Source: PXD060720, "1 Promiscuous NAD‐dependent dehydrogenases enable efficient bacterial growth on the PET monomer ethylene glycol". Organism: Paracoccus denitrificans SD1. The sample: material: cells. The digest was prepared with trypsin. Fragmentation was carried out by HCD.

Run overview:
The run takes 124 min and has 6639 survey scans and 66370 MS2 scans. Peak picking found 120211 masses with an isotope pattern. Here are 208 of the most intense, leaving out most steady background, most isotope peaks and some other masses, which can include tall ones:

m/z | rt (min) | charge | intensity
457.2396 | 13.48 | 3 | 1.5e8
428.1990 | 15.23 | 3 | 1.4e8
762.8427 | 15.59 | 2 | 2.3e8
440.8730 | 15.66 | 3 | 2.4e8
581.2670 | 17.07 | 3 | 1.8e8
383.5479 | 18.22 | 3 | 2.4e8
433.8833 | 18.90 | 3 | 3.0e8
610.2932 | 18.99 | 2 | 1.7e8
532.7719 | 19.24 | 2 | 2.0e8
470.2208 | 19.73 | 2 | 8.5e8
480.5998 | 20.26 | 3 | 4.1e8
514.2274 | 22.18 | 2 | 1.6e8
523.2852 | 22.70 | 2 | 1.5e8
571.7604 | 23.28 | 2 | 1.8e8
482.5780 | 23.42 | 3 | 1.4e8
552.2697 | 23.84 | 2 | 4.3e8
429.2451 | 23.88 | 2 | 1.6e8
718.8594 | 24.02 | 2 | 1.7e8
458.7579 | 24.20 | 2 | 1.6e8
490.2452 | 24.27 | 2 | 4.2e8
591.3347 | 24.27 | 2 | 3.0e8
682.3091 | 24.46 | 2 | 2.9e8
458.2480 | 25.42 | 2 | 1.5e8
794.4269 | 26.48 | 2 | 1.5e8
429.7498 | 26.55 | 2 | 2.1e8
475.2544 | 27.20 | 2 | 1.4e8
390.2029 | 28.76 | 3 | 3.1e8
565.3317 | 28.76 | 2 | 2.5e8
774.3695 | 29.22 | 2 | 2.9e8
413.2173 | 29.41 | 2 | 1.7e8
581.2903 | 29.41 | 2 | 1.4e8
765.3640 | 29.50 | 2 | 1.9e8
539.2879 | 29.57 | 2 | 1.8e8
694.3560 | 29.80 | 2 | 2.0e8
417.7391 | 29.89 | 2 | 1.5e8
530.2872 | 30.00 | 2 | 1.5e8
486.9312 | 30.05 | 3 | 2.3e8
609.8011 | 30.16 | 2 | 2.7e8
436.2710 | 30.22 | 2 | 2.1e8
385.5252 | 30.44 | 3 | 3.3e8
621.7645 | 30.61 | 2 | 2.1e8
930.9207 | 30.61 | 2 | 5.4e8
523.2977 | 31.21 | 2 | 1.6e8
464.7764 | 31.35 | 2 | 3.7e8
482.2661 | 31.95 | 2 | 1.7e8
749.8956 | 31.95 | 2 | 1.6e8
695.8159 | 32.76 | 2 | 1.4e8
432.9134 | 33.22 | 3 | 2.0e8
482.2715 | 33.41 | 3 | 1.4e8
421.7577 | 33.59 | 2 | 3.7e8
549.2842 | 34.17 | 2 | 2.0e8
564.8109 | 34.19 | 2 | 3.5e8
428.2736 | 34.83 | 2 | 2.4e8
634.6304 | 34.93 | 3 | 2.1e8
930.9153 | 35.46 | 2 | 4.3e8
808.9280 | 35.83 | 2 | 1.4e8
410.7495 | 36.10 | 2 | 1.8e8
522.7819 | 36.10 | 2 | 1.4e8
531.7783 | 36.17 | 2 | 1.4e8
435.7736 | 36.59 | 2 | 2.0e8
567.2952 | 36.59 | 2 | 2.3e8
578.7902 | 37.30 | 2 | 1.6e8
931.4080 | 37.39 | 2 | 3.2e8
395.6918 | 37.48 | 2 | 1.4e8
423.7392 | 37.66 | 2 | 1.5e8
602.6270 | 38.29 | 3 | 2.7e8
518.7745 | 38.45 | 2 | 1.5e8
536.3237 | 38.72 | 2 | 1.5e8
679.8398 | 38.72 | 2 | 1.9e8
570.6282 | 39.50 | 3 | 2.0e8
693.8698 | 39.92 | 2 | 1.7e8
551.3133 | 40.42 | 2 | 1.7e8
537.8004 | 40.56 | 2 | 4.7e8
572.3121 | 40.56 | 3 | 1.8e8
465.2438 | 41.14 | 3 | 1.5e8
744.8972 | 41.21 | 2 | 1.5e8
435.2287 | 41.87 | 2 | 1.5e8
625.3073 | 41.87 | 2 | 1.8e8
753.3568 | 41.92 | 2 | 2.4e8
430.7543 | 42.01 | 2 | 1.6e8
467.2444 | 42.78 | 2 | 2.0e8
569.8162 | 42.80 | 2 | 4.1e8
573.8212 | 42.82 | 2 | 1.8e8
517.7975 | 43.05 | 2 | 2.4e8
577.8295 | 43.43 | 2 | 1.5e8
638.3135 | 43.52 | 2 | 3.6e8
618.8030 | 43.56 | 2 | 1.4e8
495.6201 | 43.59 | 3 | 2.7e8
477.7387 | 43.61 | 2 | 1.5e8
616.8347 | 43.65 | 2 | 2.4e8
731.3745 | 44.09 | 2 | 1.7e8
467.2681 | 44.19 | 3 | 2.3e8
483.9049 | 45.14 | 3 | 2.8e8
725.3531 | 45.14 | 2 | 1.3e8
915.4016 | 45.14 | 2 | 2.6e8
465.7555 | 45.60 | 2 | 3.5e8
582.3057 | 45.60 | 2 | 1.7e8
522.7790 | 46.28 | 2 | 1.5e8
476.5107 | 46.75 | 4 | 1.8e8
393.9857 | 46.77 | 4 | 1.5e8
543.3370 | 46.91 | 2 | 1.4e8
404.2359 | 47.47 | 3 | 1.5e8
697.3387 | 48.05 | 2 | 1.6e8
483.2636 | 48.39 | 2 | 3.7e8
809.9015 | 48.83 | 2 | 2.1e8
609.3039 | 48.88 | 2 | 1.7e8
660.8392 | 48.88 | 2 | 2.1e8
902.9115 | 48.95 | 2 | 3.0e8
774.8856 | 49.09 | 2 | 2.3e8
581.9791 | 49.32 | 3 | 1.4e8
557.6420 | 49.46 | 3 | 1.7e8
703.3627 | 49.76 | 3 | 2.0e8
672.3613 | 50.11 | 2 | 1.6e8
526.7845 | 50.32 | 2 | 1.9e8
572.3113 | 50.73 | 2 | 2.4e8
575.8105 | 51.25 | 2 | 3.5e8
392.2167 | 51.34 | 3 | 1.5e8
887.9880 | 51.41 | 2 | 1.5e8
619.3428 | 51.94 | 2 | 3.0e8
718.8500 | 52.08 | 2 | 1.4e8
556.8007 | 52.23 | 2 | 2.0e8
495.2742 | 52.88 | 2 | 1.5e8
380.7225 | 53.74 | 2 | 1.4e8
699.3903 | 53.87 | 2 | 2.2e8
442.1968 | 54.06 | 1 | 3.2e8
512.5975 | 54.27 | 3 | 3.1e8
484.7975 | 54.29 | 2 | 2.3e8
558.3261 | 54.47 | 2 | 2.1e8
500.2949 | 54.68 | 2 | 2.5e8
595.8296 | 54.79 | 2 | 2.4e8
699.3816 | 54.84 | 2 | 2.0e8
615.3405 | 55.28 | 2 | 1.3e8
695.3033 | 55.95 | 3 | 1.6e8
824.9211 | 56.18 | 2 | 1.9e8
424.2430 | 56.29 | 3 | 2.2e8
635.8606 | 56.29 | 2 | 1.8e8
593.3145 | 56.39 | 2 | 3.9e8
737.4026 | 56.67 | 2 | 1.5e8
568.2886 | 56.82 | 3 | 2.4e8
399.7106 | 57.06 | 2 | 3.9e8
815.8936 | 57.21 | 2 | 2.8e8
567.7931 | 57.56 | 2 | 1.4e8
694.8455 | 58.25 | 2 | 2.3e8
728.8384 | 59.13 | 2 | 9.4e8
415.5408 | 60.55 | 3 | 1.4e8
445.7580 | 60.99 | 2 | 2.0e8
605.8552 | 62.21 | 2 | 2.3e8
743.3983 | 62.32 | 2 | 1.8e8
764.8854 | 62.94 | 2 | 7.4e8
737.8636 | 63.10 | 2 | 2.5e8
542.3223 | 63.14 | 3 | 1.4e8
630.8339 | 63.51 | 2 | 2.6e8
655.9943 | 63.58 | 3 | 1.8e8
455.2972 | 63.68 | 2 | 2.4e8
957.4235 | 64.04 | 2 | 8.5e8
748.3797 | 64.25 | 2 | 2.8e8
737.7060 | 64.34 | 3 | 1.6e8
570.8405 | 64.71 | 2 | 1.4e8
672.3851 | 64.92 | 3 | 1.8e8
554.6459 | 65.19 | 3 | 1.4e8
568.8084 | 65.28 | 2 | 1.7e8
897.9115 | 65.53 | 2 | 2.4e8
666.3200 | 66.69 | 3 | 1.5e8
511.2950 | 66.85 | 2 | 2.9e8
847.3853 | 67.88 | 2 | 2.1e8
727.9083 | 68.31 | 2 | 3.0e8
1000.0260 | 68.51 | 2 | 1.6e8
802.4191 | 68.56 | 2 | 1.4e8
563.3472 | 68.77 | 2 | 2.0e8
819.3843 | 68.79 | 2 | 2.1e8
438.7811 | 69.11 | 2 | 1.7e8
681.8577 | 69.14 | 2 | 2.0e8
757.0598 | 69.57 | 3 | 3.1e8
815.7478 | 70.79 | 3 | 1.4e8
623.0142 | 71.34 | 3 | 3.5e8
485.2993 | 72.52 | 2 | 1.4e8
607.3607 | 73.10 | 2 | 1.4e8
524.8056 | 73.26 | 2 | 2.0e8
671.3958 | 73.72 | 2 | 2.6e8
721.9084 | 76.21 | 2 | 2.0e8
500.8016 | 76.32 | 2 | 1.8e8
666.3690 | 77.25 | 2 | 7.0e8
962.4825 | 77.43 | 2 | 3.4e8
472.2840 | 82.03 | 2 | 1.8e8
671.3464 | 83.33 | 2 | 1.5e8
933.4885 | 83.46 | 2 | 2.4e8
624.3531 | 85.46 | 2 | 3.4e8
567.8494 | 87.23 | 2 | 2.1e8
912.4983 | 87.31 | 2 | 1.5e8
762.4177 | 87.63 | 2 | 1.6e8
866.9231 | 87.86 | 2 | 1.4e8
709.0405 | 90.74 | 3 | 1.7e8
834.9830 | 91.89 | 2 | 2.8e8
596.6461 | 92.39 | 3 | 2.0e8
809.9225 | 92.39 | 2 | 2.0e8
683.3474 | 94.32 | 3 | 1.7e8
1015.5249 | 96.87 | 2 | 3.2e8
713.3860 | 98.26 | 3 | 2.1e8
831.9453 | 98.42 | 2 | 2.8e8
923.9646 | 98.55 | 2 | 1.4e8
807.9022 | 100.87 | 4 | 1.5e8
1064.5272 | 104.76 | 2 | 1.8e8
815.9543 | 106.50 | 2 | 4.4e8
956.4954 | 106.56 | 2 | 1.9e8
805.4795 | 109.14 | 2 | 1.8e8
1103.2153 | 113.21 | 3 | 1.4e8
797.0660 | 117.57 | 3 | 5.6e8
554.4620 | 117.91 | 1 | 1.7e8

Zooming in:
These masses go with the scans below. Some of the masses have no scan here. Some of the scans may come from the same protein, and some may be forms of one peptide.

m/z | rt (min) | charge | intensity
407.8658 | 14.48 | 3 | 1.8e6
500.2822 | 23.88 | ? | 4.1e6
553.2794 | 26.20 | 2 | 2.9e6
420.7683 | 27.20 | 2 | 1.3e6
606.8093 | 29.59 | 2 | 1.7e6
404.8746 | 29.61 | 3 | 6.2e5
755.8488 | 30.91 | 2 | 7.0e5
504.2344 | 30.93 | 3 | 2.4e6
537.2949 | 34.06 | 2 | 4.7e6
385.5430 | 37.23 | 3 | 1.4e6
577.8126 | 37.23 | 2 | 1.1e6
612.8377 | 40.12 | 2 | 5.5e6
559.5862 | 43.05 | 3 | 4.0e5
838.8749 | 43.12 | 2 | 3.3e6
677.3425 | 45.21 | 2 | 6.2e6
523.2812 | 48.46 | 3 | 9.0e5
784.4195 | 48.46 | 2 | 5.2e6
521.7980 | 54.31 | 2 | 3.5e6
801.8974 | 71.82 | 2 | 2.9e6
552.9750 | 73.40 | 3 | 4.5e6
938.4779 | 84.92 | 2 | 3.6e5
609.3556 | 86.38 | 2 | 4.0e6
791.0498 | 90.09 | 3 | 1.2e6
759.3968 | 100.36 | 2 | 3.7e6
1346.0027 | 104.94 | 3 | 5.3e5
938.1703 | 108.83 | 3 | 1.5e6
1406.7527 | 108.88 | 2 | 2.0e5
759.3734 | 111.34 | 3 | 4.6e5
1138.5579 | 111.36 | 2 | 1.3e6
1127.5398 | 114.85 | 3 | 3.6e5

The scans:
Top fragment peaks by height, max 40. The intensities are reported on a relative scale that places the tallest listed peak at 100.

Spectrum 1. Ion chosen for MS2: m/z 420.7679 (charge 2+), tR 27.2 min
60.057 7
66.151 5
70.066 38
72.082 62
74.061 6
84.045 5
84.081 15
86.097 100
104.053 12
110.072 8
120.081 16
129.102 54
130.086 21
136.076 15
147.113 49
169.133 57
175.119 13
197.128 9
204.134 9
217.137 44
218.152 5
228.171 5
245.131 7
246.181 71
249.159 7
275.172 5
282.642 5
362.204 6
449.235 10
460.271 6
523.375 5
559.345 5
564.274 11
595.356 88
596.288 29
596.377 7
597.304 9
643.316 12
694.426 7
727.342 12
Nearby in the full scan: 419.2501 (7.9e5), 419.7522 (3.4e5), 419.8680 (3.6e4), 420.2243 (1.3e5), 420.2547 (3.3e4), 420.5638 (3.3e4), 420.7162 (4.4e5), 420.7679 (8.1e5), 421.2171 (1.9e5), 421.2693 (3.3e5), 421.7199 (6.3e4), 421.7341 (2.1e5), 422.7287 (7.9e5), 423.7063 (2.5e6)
Best hit: RPLLDVK
Confidence: likely, 75%
Alternatives: another sequence or form - unlikely, 25%
Peak identities: 147.11 y1, 246.18 y2, 595.36 b5, 694.43 b6, 129.10 y1-H2O, 130.09 y1-NH3, 228.17 y2-H2O, 70.07 imm. P, 72.08 imm. V, 84.08 imm. K-NH3, 86.10 imm. L/I
Probable second peptide in the scan: IMFSSAGK/2 at m/z 420.72, with 204.13 y2, 245.13 b2, 275.17 y3, 362.20 y4, 449.24 y5, 727.34 y7

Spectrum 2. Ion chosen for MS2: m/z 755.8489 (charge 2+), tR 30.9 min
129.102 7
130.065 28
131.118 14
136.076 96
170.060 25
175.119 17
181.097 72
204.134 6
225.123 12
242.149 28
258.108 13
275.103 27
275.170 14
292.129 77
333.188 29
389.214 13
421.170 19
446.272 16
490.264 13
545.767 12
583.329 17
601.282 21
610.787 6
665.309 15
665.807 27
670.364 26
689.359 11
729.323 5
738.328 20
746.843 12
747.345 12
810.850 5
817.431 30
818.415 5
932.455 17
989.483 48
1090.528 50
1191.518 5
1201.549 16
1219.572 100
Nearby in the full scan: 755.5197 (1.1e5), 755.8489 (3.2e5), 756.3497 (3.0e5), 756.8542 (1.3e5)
Best hit: YQETGDFSHLGTR
Confidence: confident, 99%
Alternatives: none
Peak identities: 175.12 y1, 333.19 y3, 446.27 y4, 583.33 y5, 670.36 y6, 817.43 y7, 932.46 y8, 989.48 y9, 1090.53 y10, 545.77 y10++, 1219.57 y11, 292.13 b2, 421.17 b3, 1201.55 y11-H2O, 601.28 y11-H2O++, 665.31 y12-H2O++, 665.81 y12-NH3++, 275.10 b2-NH3, 746.84 prec-H2O++, 258.11 int QE, 136.08 imm. Y, 747.35 prec-H2O++ isotope

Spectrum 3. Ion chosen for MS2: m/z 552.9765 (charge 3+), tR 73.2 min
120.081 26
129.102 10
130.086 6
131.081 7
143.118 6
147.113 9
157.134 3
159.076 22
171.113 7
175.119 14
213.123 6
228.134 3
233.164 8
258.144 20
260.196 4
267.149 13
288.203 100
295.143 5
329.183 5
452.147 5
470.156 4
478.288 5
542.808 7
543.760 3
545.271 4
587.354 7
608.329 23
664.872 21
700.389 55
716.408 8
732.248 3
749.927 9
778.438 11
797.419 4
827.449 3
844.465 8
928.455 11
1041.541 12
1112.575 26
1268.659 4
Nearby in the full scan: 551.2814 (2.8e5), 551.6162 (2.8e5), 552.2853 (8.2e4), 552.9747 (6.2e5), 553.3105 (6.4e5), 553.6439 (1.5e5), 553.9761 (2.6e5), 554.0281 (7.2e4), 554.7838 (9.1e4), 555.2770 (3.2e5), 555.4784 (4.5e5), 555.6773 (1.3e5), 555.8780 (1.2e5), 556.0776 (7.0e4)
Best hit: TGVALMEIVSRPDIR
Confidence: confident, 99%
Alternatives: none
Peak identities: 175.12 y1, 288.20 y2, 478.29 y8++, 542.81 y9++, 608.33 y10++, 664.87 y11++, 700.39 y12++, 749.93 y13++, 778.44 y14++, 159.08 b2, 258.14 b3, 329.18 b4, 797.42 b8-H2O, 131.08 a2, 143.12 int VA-CO, 171.11 int VA, 228.13 int GVA

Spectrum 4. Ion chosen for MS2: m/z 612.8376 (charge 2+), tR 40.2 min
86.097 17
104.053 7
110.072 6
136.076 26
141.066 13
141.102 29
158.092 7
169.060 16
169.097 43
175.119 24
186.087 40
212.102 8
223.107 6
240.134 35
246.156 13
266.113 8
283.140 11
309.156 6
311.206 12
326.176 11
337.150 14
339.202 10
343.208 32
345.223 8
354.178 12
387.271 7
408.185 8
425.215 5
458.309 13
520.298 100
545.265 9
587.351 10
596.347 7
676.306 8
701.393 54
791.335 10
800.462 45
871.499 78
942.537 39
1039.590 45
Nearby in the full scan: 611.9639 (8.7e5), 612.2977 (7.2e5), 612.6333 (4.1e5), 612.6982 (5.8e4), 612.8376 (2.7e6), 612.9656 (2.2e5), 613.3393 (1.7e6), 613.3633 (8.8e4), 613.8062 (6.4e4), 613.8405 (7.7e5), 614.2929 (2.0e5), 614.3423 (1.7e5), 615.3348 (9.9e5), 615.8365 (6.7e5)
Best hit: ANPAAVNELVAR
Confidence: confident, 99%
Alternatives: none
Peak identities: 175.12 y1, 246.16 y2, 345.22 y3, 458.31 y4, 587.35 y5, 701.39 y6, 800.46 y7, 871.50 y8, 942.54 y9, 1039.59 y10, 520.30 y10++, 186.09 b2, 283.14 b3, 354.18 b4, 425.22 b5, 169.06 b2-NH3, 266.11 b3-NH3, 337.15 b4-NH3, 408.19 b5-NH3, 158.09 a2, 141.10 int PA-CO, 169.10 int PA, 212.10 int NP, 240.13 int PAA, 339.20 int PAAV, 86.10 imm. L/I
Probable second peptide in the scan: LVHTGTIASYDMSDPAR/3 at m/z 611.96, with 343.21 y3, 545.27 y5, 676.31 y6, 791.34 y7

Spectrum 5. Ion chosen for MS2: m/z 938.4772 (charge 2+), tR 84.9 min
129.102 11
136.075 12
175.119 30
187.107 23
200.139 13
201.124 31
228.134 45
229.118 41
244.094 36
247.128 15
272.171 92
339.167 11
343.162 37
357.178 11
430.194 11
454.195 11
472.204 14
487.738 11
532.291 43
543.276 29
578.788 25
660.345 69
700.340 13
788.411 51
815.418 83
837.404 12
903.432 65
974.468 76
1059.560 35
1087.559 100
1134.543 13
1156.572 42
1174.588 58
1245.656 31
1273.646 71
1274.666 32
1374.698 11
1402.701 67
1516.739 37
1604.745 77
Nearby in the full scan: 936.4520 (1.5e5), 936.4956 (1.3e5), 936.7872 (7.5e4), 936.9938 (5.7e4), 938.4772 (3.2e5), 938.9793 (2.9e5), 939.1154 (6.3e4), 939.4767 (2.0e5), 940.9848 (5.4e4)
Best hit: none found

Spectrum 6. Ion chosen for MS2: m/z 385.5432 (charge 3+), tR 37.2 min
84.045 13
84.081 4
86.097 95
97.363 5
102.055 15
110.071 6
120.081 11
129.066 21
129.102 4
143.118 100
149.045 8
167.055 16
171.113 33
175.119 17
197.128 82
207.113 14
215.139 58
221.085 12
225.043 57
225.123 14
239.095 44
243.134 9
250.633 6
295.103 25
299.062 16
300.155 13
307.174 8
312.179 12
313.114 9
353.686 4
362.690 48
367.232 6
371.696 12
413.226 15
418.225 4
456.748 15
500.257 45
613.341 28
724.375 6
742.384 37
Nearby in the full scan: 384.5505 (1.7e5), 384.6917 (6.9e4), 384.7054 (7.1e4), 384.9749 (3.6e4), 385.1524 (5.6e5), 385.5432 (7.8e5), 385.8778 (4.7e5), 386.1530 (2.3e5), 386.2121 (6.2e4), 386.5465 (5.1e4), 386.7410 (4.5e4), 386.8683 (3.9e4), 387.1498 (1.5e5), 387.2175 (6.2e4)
Best hit: EIGIELSTHR
Confidence: confident, 99%
Alternatives: none
Peak identities: 175.12 y1, 312.18 y2, 413.23 y3, 500.26 y4, 250.63 y4++, 613.34 y5, 307.17 y5++, 371.70 y6++, 456.75 y8++, 243.13 b2, 300.16 b3, 362.69 y6-H2O++, 225.12 b2-H2O, 102.06 a1, 215.14 a2, 143.12 int IG-CO, 171.11 int IG, 84.05 imm. E-H2O, 86.10 imm. L/I, 110.07 imm. H

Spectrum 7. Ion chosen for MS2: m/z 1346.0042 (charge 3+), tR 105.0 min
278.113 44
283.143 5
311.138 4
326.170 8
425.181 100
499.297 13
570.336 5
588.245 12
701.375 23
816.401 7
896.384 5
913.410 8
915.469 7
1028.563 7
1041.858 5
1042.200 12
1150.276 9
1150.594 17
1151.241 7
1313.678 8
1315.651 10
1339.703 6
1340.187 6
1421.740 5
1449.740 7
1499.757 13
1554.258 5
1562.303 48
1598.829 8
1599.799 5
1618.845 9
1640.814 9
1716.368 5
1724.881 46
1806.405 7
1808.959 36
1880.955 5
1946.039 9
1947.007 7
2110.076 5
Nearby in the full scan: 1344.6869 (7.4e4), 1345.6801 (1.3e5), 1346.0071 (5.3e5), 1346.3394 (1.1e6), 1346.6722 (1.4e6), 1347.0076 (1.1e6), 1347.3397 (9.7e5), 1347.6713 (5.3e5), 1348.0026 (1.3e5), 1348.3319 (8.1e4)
Best hit: NYFYPDLPQGYQISQLYHPIVGEGEVIVDMAPGVAR
Confidence: confident, 99%
Alternatives: none
Peak identities: 499.30 y5, 570.34 y6, 701.38 y7, 816.40 y8, 915.47 y9, 1028.56 y10, 1313.68 y13, 1499.76 y15, 1598.83 y16, 1808.96 y18, 1946.04 y19, 1339.70 y25++, 1449.74 y27++, 1562.30 y29++, 1618.85 y30++, 1724.88 y32++, 1806.41 y33++, 278.11 b2, 425.18 b3, 588.25 b4, 913.41 b7, 1716.37 y32-NH3++, 896.38 b7-NH3, 283.14 int YF-CO, 311.14 int YF, 326.17 int PDL

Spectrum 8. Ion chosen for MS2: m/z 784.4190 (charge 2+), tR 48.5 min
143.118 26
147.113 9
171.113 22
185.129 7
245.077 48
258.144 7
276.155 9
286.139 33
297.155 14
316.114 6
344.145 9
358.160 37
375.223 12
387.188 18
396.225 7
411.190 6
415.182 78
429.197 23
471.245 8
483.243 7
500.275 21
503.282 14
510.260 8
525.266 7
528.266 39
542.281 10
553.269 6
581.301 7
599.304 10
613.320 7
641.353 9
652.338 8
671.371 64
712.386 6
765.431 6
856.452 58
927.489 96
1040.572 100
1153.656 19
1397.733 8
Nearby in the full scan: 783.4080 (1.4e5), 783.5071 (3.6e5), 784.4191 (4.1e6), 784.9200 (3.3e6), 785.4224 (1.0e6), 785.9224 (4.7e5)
Best hit: AVDEIIAANPAQVEK
Confidence: confident, 99%
Alternatives: none
Peak identities: 147.11 y1, 276.16 y2, 375.22 y3, 503.28 y4, 671.37 y6, 856.45 y8, 927.49 y9, 1040.57 y10, 1153.66 y11, 1397.73 y13, 171.11 b2, 286.14 b3, 415.18 b4, 528.27 b5, 641.35 b6, 712.39 b7, 510.26 b5-H2O, 143.12 a2, 258.14 a3, 387.19 a4, 185.13 int IA, 245.08 int DE, 297.16 int PAQ, 344.15 int VDE, 358.16 int DEI, 396.23 int PAQV, 471.25 int DEII, 525.27 int PAQVE

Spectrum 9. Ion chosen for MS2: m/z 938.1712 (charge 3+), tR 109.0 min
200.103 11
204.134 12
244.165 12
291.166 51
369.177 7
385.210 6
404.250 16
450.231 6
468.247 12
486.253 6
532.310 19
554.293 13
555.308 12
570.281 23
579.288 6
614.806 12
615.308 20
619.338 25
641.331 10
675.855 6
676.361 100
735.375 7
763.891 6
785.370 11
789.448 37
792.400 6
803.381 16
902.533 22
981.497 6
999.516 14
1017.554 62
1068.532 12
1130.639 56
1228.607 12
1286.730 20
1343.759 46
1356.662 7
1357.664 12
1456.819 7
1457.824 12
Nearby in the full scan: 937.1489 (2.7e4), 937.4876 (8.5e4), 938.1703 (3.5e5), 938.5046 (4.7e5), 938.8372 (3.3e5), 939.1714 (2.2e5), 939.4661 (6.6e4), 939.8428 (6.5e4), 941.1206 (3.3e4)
Best hit: EGLSVETSPVSAAQLGGVIDLIGSGAISGK
Confidence: confident, 99%
Alternatives: none
Peak identities: 204.13 y2, 291.17 y3, 404.25 y4, 532.31 y6, 619.34 y7, 676.36 y8, 789.45 y9, 902.53 y10, 1017.55 y11, 1130.64 y12, 1286.73 y14, 1343.76 y15, 1456.82 y16, 486.25 b5, 615.31 b6, 803.38 b8, 1228.61 b13, 1356.66 b14, 369.18 b4-H2O, 468.25 b5-H2O, 785.37 b8-H2O, 981.50 b10-H2O, 1068.53 b11-H2O, 200.10 int AQ, 385.21 int TSPV, 554.29 int PVSAAQ, 1457.82 y16 isotope

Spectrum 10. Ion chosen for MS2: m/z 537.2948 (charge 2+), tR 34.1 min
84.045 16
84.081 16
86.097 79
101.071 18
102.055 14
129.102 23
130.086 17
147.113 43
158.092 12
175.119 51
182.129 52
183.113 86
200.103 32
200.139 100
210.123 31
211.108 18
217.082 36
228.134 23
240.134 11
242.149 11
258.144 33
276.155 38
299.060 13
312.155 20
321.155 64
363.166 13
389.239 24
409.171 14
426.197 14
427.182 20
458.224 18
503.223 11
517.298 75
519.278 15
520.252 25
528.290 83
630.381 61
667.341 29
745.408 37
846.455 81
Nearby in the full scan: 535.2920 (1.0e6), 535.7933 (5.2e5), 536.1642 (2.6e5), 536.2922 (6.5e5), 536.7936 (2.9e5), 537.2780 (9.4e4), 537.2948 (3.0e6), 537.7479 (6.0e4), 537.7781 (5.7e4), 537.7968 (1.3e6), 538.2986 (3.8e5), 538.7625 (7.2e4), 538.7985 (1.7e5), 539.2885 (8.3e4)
Best hit: QVTDLGAIEK
Confidence: confident, 99%
Alternatives: none
Peak identities: 147.11 y1, 276.16 y2, 389.24 y3, 517.30 y5, 630.38 y6, 745.41 y7, 846.46 y8, 228.13 b2, 129.10 y1-H2O, 130.09 y1-NH3, 258.14 y2-H2O, 210.12 b2-H2O, 211.11 b2-NH3, 312.16 b3-NH3, 426.20 b4-H2O, 427.18 b4-NH3, 667.34 b7-H2O, 101.07 a1, 200.14 a2, 528.29 prec-H2O++, 217.08 int TD, 242.15 int LGA, 84.05 imm. E-H2O, 84.08 imm. K-NH3, 86.10 imm. L/I, 102.06 imm. E

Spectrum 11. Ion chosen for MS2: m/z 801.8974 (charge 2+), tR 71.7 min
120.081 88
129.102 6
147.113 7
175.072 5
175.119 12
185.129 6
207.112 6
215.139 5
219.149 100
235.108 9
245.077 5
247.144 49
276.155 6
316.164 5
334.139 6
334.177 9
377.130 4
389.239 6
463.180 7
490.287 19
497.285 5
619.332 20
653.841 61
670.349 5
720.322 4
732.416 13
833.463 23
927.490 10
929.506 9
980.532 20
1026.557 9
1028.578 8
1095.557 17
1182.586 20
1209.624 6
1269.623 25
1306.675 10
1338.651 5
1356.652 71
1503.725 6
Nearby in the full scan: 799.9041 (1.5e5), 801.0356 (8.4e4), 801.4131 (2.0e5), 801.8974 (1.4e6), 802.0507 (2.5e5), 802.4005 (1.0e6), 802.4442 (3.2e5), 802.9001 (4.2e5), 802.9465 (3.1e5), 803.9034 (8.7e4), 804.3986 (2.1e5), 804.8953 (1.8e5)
Best hit: VFSSSDFTIETLEK
Confidence: confident, 99%
Alternatives: none
Peak identities: 147.11 y1, 276.16 y2, 389.24 y3, 490.29 y4, 619.33 y5, 732.42 y6, 833.46 y7, 980.53 y8, 1095.56 y9, 1182.59 y10, 1269.62 y11, 1356.65 y12, 1503.73 y13, 247.14 b2, 334.18 b3, 129.10 y1-H2O, 1338.65 y12-H2O, 316.16 b3-H2O, 219.15 a2, 175.07 int SS, 207.11 int FS-CO, 215.14 int TI, 235.11 int FS, 377.13 int SSSD, 120.08 imm. F

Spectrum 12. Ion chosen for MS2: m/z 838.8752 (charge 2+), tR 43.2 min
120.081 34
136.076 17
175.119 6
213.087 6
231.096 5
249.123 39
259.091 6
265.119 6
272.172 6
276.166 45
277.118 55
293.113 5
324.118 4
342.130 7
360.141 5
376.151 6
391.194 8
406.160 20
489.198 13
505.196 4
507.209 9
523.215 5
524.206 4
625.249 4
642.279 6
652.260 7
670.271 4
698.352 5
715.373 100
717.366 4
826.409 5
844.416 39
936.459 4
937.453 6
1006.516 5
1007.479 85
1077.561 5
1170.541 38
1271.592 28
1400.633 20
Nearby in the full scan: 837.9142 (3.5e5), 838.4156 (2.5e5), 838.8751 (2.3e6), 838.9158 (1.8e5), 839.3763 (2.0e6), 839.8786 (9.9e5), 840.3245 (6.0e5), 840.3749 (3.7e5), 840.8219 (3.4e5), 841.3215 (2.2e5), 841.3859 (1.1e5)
Best hit: FEETYYEPQVDTR
Confidence: confident, 99%
Alternatives: none
Peak identities: 175.12 y1, 276.17 y2, 391.19 y3, 715.37 y6, 844.42 y7, 1007.48 y8, 1170.54 y9, 1271.59 y10, 1400.63 y11, 277.12 b2, 406.16 b3, 507.21 b4, 670.27 b5, 698.35 y6-NH3, 826.41 y7-H2O, 489.20 b4-H2O, 652.26 b5-H2O, 249.12 a2, 642.28 a5, 213.09 int ET-H2O, 231.10 int ET, 259.09 int EE, 265.12 int TY, 293.11 int YE, 342.13 int EET-H2O, 360.14 int EET, 120.08 imm. F, 136.08 imm. Y

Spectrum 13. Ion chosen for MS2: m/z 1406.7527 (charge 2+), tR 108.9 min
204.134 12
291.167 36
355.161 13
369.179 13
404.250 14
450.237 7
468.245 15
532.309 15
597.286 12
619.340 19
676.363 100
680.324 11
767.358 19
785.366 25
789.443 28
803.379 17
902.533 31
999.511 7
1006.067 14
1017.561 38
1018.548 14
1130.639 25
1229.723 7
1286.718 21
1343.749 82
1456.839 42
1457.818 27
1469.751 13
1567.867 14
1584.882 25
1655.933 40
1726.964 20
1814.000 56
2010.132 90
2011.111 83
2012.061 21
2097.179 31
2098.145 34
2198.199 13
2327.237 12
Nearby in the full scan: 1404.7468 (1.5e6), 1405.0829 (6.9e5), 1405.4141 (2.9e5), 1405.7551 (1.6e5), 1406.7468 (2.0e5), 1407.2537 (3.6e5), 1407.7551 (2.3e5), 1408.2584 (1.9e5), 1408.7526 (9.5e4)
The same neutral mass as scan 9, at another charge and at about the same time. Shared peaks include scan 9's y8, y9, y10, y11, y12, y14, y15 and y16.
Best hit: EGLSVETSPVSAAQLGGVIDLIGSGAISGK
Confidence: confident, 99%
Alternatives: none
Peak identities: 204.13 y2, 291.17 y3, 404.25 y4, 532.31 y6, 619.34 y7, 676.36 y8, 789.44 y9, 902.53 y10, 1017.56 y11, 1130.64 y12, 1229.72 y13, 1286.72 y14, 1343.75 y15, 1456.84 y16, 1584.88 y17, 1655.93 y18, 1726.96 y19, 1814.00 y20, 2010.13 y22, 2097.18 y23, 2198.20 y24, 2327.24 y25, 803.38 b8, 999.51 b10, 1469.75 b15, 1567.87 y17-NH3, 369.18 b4-H2O, 468.25 b5-H2O, 597.29 b6-H2O, 785.37 b8-H2O

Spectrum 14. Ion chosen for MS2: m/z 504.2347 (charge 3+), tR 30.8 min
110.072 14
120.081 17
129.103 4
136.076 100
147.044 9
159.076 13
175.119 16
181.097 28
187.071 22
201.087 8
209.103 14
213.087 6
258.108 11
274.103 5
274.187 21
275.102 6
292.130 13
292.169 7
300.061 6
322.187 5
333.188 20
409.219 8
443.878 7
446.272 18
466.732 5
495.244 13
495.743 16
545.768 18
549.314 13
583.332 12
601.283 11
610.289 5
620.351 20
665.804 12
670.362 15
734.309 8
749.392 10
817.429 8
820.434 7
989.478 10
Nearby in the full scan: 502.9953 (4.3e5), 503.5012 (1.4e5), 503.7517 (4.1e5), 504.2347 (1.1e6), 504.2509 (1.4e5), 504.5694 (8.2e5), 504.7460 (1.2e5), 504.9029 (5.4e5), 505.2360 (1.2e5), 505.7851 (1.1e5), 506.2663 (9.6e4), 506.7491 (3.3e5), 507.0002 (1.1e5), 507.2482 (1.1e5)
Same neutral mass as scan 2, at another charge and at about the same time. Recurring here: that scan's y1, y3, y4, y5, y6, y7, y9 and y10++.
Best hit: YQETGDFSHLGTR
Confidence: confident, 99%
Alternatives: none
Peak identities: 175.12 y1, 333.19 y3, 446.27 y4, 583.33 y5, 292.17 y5++, 670.36 y6, 817.43 y7, 409.22 y7++, 466.73 y8++, 989.48 y9, 495.24 y9++, 545.77 y10++, 610.29 y11++, 292.13 b2, 601.28 y11-H2O++, 665.80 y12-NH3++, 275.10 b2-NH3, 159.08 int TG, 274.10 int TGD, 110.07 imm. H, 120.08 imm. F, 136.08 imm. Y, 495.74 y9++ isotope
Probable second peptide in the scan: DAAEAGFAVR/2 at m/z 503.75, with 187.07 b2, 258.11 b3, 274.19 y2, 549.31 y5, 620.35 y6, 749.39 y7, 820.43 y8

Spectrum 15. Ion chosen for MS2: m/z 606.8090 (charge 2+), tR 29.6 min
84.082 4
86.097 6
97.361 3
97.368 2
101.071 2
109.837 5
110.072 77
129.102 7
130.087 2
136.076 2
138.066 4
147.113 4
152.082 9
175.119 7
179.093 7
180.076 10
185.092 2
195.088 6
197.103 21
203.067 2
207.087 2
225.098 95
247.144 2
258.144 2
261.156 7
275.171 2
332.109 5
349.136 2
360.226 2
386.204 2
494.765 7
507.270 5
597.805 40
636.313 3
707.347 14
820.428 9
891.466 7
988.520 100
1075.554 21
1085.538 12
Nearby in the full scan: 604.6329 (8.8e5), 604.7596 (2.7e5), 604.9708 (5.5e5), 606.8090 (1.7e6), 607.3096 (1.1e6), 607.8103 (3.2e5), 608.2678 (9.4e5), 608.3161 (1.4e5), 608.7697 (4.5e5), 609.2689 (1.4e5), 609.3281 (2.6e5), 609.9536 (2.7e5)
Best hit: HSPALAEQFGR
Confidence: confident, 99%
Alternatives: none
Peak identities: 175.12 y1, 507.27 y4, 636.31 y5, 707.35 y6, 820.43 y7, 891.47 y8, 988.52 y9, 494.77 y9++, 1075.55 y10, 225.10 b2, 207.09 b2-H2O, 197.10 a2, 597.81 prec-H2O++, 185.09 int SP, 86.10 imm. L/I, 101.07 imm. Q, 110.07 imm. H

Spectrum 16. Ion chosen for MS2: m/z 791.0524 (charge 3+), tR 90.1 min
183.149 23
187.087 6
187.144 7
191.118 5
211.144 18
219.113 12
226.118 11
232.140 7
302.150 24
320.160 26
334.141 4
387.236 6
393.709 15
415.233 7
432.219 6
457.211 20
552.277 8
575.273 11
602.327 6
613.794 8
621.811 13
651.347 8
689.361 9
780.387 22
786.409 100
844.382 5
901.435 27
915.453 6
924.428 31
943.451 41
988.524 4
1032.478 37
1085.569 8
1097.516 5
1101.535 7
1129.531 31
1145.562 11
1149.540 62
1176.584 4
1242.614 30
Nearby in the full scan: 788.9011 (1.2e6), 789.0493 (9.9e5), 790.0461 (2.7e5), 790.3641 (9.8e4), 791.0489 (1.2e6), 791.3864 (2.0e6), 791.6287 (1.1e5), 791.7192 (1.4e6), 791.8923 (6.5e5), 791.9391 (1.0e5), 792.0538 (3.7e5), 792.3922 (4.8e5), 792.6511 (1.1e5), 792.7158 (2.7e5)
Best hit: VSHLDVEYWPIMDPSGLAEGR
Confidence: confident, 99%
Alternatives: none
Peak identities: 232.14 y2, 432.22 y4, 602.33 y6, 689.36 y7, 786.41 y8, 393.71 y8++, 901.44 y9, 1032.48 y10, 1145.56 y11, 1242.61 y12, 621.81 y12++, 552.28 b5, 651.35 b6, 780.39 b7, 943.45 b8, 1129.53 b9, 613.79 b10++, 915.45 a8, 1101.54 a9, 183.15 int PI-CO, 211.14 int PI, 457.21 int PIMD

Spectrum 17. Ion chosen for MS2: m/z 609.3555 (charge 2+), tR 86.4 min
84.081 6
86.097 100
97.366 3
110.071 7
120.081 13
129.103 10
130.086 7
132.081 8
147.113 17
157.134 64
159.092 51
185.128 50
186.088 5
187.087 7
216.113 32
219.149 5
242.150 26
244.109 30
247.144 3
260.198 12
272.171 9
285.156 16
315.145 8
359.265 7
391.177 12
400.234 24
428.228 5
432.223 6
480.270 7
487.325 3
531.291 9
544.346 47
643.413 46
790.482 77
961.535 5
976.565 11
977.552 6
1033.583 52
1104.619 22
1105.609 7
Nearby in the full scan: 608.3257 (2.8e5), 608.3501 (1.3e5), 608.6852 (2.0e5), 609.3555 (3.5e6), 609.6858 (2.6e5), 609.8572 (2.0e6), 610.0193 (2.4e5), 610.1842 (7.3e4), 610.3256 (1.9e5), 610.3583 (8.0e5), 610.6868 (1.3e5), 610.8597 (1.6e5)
Best hit: LAGWFVGQVLK
Confidence: confident, 99%
Alternatives: none
Peak identities: 147.11 y1, 260.20 y2, 359.27 y3, 487.33 y4, 544.35 y5, 643.41 y6, 790.48 y7, 976.57 y8, 1033.58 y9, 1104.62 y10, 185.13 b2, 242.15 b3, 428.23 b4, 129.10 y1-H2O, 130.09 y1-NH3, 480.27 y8-NH3++, 157.13 a2, 400.23 a4, 186.09 int GQ, 216.11 int GW-CO, 219.15 int FV-CO, 244.11 int GW, 247.14 int FV, 285.16 int VGQ, 315.15 int AGW, 391.18 int GWF, 432.22 int FVGQ, 84.08 imm. K-NH3, 86.10 imm. L/I, 120.08 imm. F, 159.09 imm. W

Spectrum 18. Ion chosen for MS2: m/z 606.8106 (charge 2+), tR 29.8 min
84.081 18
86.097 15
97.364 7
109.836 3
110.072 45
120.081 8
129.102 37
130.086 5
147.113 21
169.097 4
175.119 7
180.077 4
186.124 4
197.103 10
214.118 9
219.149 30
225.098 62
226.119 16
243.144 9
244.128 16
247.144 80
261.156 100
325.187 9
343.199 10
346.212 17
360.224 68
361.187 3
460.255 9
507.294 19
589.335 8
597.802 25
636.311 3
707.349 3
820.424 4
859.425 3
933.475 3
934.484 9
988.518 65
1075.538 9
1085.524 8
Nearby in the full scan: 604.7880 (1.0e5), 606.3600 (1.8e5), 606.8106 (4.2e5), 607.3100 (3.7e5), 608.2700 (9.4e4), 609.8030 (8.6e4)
The same precursor as scan 15 and at about the same time. Shared peaks include scan 15's b2, y1, y5, y6, y7, y9 and y10.
Best hit: HSPALAEQFGR
Confidence: confident, 99%
Alternatives: none
Peak identities: 175.12 y1, 636.31 y5, 707.35 y6, 820.42 y7, 988.52 y9, 1075.54 y10, 225.10 b2, 197.10 a2, 597.80 prec-H2O++, 86.10 imm. L/I, 110.07 imm. H, 120.08 imm. F

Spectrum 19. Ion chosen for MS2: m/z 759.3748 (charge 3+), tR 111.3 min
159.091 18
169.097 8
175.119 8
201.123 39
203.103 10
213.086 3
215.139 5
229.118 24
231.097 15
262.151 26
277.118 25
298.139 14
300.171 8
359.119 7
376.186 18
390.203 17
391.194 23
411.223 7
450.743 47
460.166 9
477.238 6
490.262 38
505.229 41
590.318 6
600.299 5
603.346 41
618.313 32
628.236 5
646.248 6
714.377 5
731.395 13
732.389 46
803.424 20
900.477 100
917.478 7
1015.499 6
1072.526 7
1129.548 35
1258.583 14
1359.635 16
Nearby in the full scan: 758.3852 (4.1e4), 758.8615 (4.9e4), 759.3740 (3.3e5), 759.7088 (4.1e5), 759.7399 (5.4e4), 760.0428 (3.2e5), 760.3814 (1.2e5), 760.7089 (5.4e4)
Best hit: DLFEILWTEGGDPAEIVESR
Confidence: confident, 99%
Alternatives: none
Peak identities: 175.12 y1, 262.15 y2, 391.19 y3, 490.26 y4, 603.35 y5, 732.39 y6, 803.42 y7, 900.48 y8, 450.74 y8++, 1015.50 y9, 1072.53 y10, 1129.55 y11, 1258.58 y12, 1359.64 y13, 229.12 b2, 376.19 b3, 505.23 b4, 618.31 b5, 731.40 b6, 917.48 b7, 714.38 y6-H2O, 600.30 b5-H2O, 201.12 a2, 477.24 a4, 590.32 a5, 169.10 int PA, 203.10 int TE-CO, 213.09 int DP, 231.10 int TE, 277.12 int FE, 298.14 int PAE, 300.17 int LW, 359.12 int EGGD, 390.20 int LFE, 411.22 int PAEI, 159.09 imm. W

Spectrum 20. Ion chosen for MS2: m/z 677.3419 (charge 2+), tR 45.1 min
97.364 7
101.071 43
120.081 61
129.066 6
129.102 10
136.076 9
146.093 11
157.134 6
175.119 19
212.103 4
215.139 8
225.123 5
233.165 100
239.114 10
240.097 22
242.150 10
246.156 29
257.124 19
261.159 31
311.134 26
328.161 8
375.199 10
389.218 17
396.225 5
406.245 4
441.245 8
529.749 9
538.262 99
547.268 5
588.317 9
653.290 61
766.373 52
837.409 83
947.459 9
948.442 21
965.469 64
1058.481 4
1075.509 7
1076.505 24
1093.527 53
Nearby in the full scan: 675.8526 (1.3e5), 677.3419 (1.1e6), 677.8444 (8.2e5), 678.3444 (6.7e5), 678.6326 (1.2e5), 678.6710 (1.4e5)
Best hit: FIQQAIDYEAR
Confidence: confident, 99%
Alternatives: none
Peak identities: 175.12 y1, 246.16 y2, 375.20 y3, 538.26 y4, 653.29 y5, 766.37 y6, 837.41 y7, 965.47 y8, 1093.53 y9, 547.27 y9++, 261.16 b2, 389.22 b3, 588.32 b5, 947.46 y8-H2O, 948.44 y8-NH3, 1075.51 y9-H2O, 1076.51 y9-NH3, 233.17 a2, 242.15 int IQ, 257.12 int QQ, 328.16 int QQA, 441.25 int IQQA, 101.07 imm. Q, 120.08 imm. F, 136.08 imm. Y

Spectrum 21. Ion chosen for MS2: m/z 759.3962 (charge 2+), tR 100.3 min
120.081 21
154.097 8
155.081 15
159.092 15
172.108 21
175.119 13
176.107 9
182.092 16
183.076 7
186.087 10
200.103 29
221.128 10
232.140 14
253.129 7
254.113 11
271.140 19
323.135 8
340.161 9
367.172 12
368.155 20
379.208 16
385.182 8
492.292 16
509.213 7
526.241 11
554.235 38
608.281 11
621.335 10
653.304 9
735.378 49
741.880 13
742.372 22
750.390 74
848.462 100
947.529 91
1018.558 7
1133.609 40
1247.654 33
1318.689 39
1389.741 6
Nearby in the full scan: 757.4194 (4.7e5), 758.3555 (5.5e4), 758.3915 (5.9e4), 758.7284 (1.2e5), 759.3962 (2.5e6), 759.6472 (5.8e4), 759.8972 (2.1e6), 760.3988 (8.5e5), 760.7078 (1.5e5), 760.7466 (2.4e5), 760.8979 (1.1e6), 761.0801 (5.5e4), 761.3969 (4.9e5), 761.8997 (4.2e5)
Best hit: QAANWVINELFGR
Confidence: confident, 99%
Alternatives: none
Peak identities: 175.12 y1, 232.14 y2, 379.21 y3, 492.29 y4, 621.34 y5, 735.38 y6, 848.46 y7, 947.53 y8, 1133.61 y9, 1247.65 y10, 1318.69 y11, 200.10 b2, 271.14 b3, 385.18 b4, 182.09 b2-H2O, 183.08 b2-NH3, 253.13 b3-H2O, 254.11 b3-NH3, 367.17 b4-H2O, 368.16 b4-NH3, 554.24 b5-NH3, 653.30 b6-NH3, 172.11 a2, 750.39 prec-H2O++, 186.09 int AN, 120.08 imm. F, 159.09 imm. W

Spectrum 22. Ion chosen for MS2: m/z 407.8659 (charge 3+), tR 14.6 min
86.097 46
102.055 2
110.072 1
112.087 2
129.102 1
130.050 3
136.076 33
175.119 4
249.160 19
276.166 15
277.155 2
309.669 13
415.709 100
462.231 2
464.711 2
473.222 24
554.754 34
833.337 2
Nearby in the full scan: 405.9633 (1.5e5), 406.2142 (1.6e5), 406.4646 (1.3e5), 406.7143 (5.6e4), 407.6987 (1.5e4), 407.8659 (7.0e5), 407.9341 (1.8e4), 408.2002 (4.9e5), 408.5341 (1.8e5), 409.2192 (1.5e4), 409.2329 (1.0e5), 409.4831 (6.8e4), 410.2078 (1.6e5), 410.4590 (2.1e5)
Best hit: LYDPDRGETR
Confidence: confident, 99%
Alternatives: none
Peak identities: 175.12 y1, 276.17 y2, 462.23 y4, 309.67 y5++, 415.71 y7++, 473.22 y8++, 554.75 y9++, 277.16 b2, 464.71 b8-H2O++, 249.16 a2, 86.10 imm. L/I, 102.06 imm. E, 112.09 imm. R-NH3, 136.08 imm. Y

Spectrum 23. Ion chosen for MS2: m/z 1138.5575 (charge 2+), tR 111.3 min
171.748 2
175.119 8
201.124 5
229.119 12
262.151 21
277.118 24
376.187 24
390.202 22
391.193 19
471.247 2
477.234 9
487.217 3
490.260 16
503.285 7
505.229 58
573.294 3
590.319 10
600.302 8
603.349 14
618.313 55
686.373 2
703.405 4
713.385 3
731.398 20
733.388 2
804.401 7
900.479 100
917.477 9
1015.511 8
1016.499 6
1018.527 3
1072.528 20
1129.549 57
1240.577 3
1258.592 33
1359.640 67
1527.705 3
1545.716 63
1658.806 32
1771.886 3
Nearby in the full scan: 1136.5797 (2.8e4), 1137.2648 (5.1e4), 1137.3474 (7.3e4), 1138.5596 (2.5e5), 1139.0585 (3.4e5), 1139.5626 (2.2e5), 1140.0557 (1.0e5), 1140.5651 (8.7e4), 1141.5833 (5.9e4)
Same neutral mass as scan 19, in a different charge state and at about the same time. The peaks in common include scan 19's y4, y5, y8, y9, y10, y11, y12 and y13.
Best hit: DLFEILWTEGGDPAEIVESR
Confidence: confident, 99%
Alternatives: none
Peak identities: 175.12 y1, 262.15 y2, 391.19 y3, 490.26 y4, 603.35 y5, 900.48 y8, 1015.51 y9, 1072.53 y10, 1129.55 y11, 1258.59 y12, 1359.64 y13, 1545.72 y14, 1658.81 y15, 1771.89 y16, 229.12 b2, 376.19 b3, 505.23 b4, 618.31 b5, 731.40 b6, 917.48 b7, 1018.53 b8, 1240.58 y12-H2O, 1527.71 y14-H2O, 487.22 b4-H2O, 600.30 b5-H2O, 713.39 b6-H2O, 201.12 a2, 477.23 a4, 590.32 a5, 703.41 a6, 277.12 int FE, 390.20 int LFE, 471.25 int EIVE, 503.29 int LFEI

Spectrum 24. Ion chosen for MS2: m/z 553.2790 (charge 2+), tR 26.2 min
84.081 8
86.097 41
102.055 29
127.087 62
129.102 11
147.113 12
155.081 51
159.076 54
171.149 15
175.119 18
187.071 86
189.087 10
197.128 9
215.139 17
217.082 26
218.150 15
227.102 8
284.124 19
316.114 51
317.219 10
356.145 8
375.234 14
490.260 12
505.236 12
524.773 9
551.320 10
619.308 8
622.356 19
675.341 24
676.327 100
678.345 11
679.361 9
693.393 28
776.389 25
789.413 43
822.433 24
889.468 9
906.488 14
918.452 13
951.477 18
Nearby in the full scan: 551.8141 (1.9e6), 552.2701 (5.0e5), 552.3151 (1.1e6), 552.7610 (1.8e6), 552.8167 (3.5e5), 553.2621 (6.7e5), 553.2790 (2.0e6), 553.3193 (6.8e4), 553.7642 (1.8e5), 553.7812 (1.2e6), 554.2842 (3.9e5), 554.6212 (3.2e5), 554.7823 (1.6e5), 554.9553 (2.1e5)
Best hit: GPEEAAAYVAK
Confidence: confident, 99%
Alternatives: none
Peak identities: 147.11 y1, 218.15 y2, 317.22 y3, 551.32 y5, 622.36 y6, 693.39 y7, 822.43 y8, 951.48 y9, 524.77 y10++, 155.08 b2, 284.12 b3, 129.10 y1-H2O, 127.09 a2, 356.15 int PEE, 84.08 imm. K-NH3, 102.06 imm. E

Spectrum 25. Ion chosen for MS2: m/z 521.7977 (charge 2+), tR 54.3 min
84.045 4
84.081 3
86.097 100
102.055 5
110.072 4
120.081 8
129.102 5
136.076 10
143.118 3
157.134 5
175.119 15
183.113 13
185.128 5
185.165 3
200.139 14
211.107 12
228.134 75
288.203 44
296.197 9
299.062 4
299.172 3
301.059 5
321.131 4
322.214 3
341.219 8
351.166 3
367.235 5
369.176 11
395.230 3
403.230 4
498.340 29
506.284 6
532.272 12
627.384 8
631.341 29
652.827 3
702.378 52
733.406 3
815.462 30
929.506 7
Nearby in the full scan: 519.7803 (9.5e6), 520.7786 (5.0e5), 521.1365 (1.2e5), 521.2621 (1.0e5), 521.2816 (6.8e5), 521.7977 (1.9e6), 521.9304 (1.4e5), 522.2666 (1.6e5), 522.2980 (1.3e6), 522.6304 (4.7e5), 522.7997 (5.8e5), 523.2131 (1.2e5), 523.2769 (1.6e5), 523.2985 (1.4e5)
Best hit: LNIAVEDLR
Confidence: confident, 99%
Alternatives: none
Peak identities: 175.12 y1, 288.20 y2, 403.23 y3, 532.27 y4, 631.34 y5, 702.38 y6, 815.46 y7, 929.51 y8, 228.13 b2, 341.22 b3, 211.11 b2-NH3, 395.23 b4-NH3, 200.14 a2, 157.13 int IA-CO, 185.13 int IA, 299.17 int NIA, 84.05 imm. E-H2O, 86.10 imm. L/I, 102.06 imm. E

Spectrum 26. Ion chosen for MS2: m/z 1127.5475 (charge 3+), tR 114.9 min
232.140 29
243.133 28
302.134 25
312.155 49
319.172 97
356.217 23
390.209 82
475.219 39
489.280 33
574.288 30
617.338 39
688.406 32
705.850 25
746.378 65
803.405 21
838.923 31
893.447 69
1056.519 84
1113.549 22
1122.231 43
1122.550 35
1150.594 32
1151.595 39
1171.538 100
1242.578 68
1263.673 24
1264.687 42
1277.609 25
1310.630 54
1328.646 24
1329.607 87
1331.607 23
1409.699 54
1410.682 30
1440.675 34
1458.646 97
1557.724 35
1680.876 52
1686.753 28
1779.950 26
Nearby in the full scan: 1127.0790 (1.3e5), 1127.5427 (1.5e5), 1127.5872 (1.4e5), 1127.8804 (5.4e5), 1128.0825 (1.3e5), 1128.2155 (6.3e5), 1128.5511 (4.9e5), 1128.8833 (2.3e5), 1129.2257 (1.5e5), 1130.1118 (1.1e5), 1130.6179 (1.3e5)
Best hit: FVTGLGLSEYDAGVLTAEVESADYFEQVASGR
Confidence: confident, 99%
Alternatives: none
Peak identities: 232.14 y2, 319.17 y3, 390.21 y4, 489.28 y5, 617.34 y6, 746.38 y7, 893.45 y8, 1056.52 y9, 1171.54 y10, 1242.58 y11, 1329.61 y12, 1458.65 y13, 1557.72 y14, 1686.75 y15, 688.41 b7, 1310.63 b13, 1409.70 b14, 302.13 int TAE

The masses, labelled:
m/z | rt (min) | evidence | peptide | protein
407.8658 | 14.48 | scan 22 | LYDPDRGETR | gatB
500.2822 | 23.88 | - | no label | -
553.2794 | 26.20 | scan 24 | GPEEAAAYVAK | gatB
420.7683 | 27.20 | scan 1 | RPLLDVK (uncertain) | Uncharacterized protein (A1B8G6), if the peptide is right
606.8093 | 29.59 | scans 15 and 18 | HSPALAEQFGR | Uncharacterized protein (A1B8G6)
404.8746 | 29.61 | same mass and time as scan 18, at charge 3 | HSPALAEQFGR | Uncharacterized protein (A1B8G6)
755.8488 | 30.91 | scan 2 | YQETGDFSHLGTR | gatB
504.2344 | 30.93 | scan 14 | YQETGDFSHLGTR | gatB
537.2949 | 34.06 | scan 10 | QVTDLGAIEK | gatB
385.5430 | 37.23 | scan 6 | EIGIELSTHR | Protein tyrosine phosphatase (A1B3F5)
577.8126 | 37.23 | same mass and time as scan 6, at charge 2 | EIGIELSTHR | Protein tyrosine phosphatase (A1B3F5)
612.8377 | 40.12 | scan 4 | ANPAAVNELVAR | gatB
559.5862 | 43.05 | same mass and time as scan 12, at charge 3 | FEETYYEPQVDTR | Uncharacterized protein (A1B8G6)
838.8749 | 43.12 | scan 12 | FEETYYEPQVDTR | Uncharacterized protein (A1B8G6)
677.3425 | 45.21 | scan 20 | FIQQAIDYEAR | gatB
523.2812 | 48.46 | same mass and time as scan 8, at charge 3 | AVDEIIAANPAQVEK | gatB
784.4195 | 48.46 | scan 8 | AVDEIIAANPAQVEK | gatB
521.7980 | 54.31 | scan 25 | LNIAVEDLR | Uncharacterized protein (A1B8G6)
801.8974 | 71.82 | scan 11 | VFSSSDFTIETLEK | Uncharacterized protein (A1B8G6)
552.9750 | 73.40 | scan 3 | TGVALMEIVSRPDIR | gatB
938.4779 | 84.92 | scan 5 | no label | -
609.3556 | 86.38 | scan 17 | LAGWFVGQVLK | gatB
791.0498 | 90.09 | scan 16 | VSHLDVEYWPIMDPSGLAEGR | Protein tyrosine phosphatase (A1B3F5)
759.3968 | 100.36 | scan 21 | QAANWVINELFGR | gatB
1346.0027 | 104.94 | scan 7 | NYFYPDLPQGYQISQLYHPIVGEGEVIVDMAPGVAR | gatB
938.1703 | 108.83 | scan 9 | EGLSVETSPVSAAQLGGVIDLIGSGAISGK | gatB
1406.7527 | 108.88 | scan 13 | EGLSVETSPVSAAQLGGVIDLIGSGAISGK | gatB
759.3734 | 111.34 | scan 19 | DLFEILWTEGGDPAEIVESR | gatB
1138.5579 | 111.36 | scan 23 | DLFEILWTEGGDPAEIVESR | gatB
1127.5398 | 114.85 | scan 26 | FVTGLGLSEYDAGVLTAEVESADYFEQVASGR | gatB

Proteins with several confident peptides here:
- Scans 2, 3, 4, 7, 8, 9, 10, 13, 14, 17, 19, 20, 21, 22, 23, 24 and 26: 14 peptides of Aspartyl/glutamyl-tRNA(Asn/Gln) amidotransferase subunit B (gatB, A1B3C9). These scans cover residues 99-134, 166-191, 228-240, 251-261, 279-288, 335-366, 370-382, 386-415, 419-438, 442-466, 473-483 and 489-500 of its 504 residues.
- Scans 6 and 16: 2 peptides of Protein tyrosine phosphatase (Pden_1957, A1B3F5). These scans cover residues 58-67 and 104-124 of its 152 residues.
- Scans 11, 12, 15, 18 and 25: 4 peptides of Uncharacterized protein (Pden_3743, A1B8G6). These scans cover residues 59-81, 97-107 and 147-159 of its 195 residues. Scan 1 may belong here too.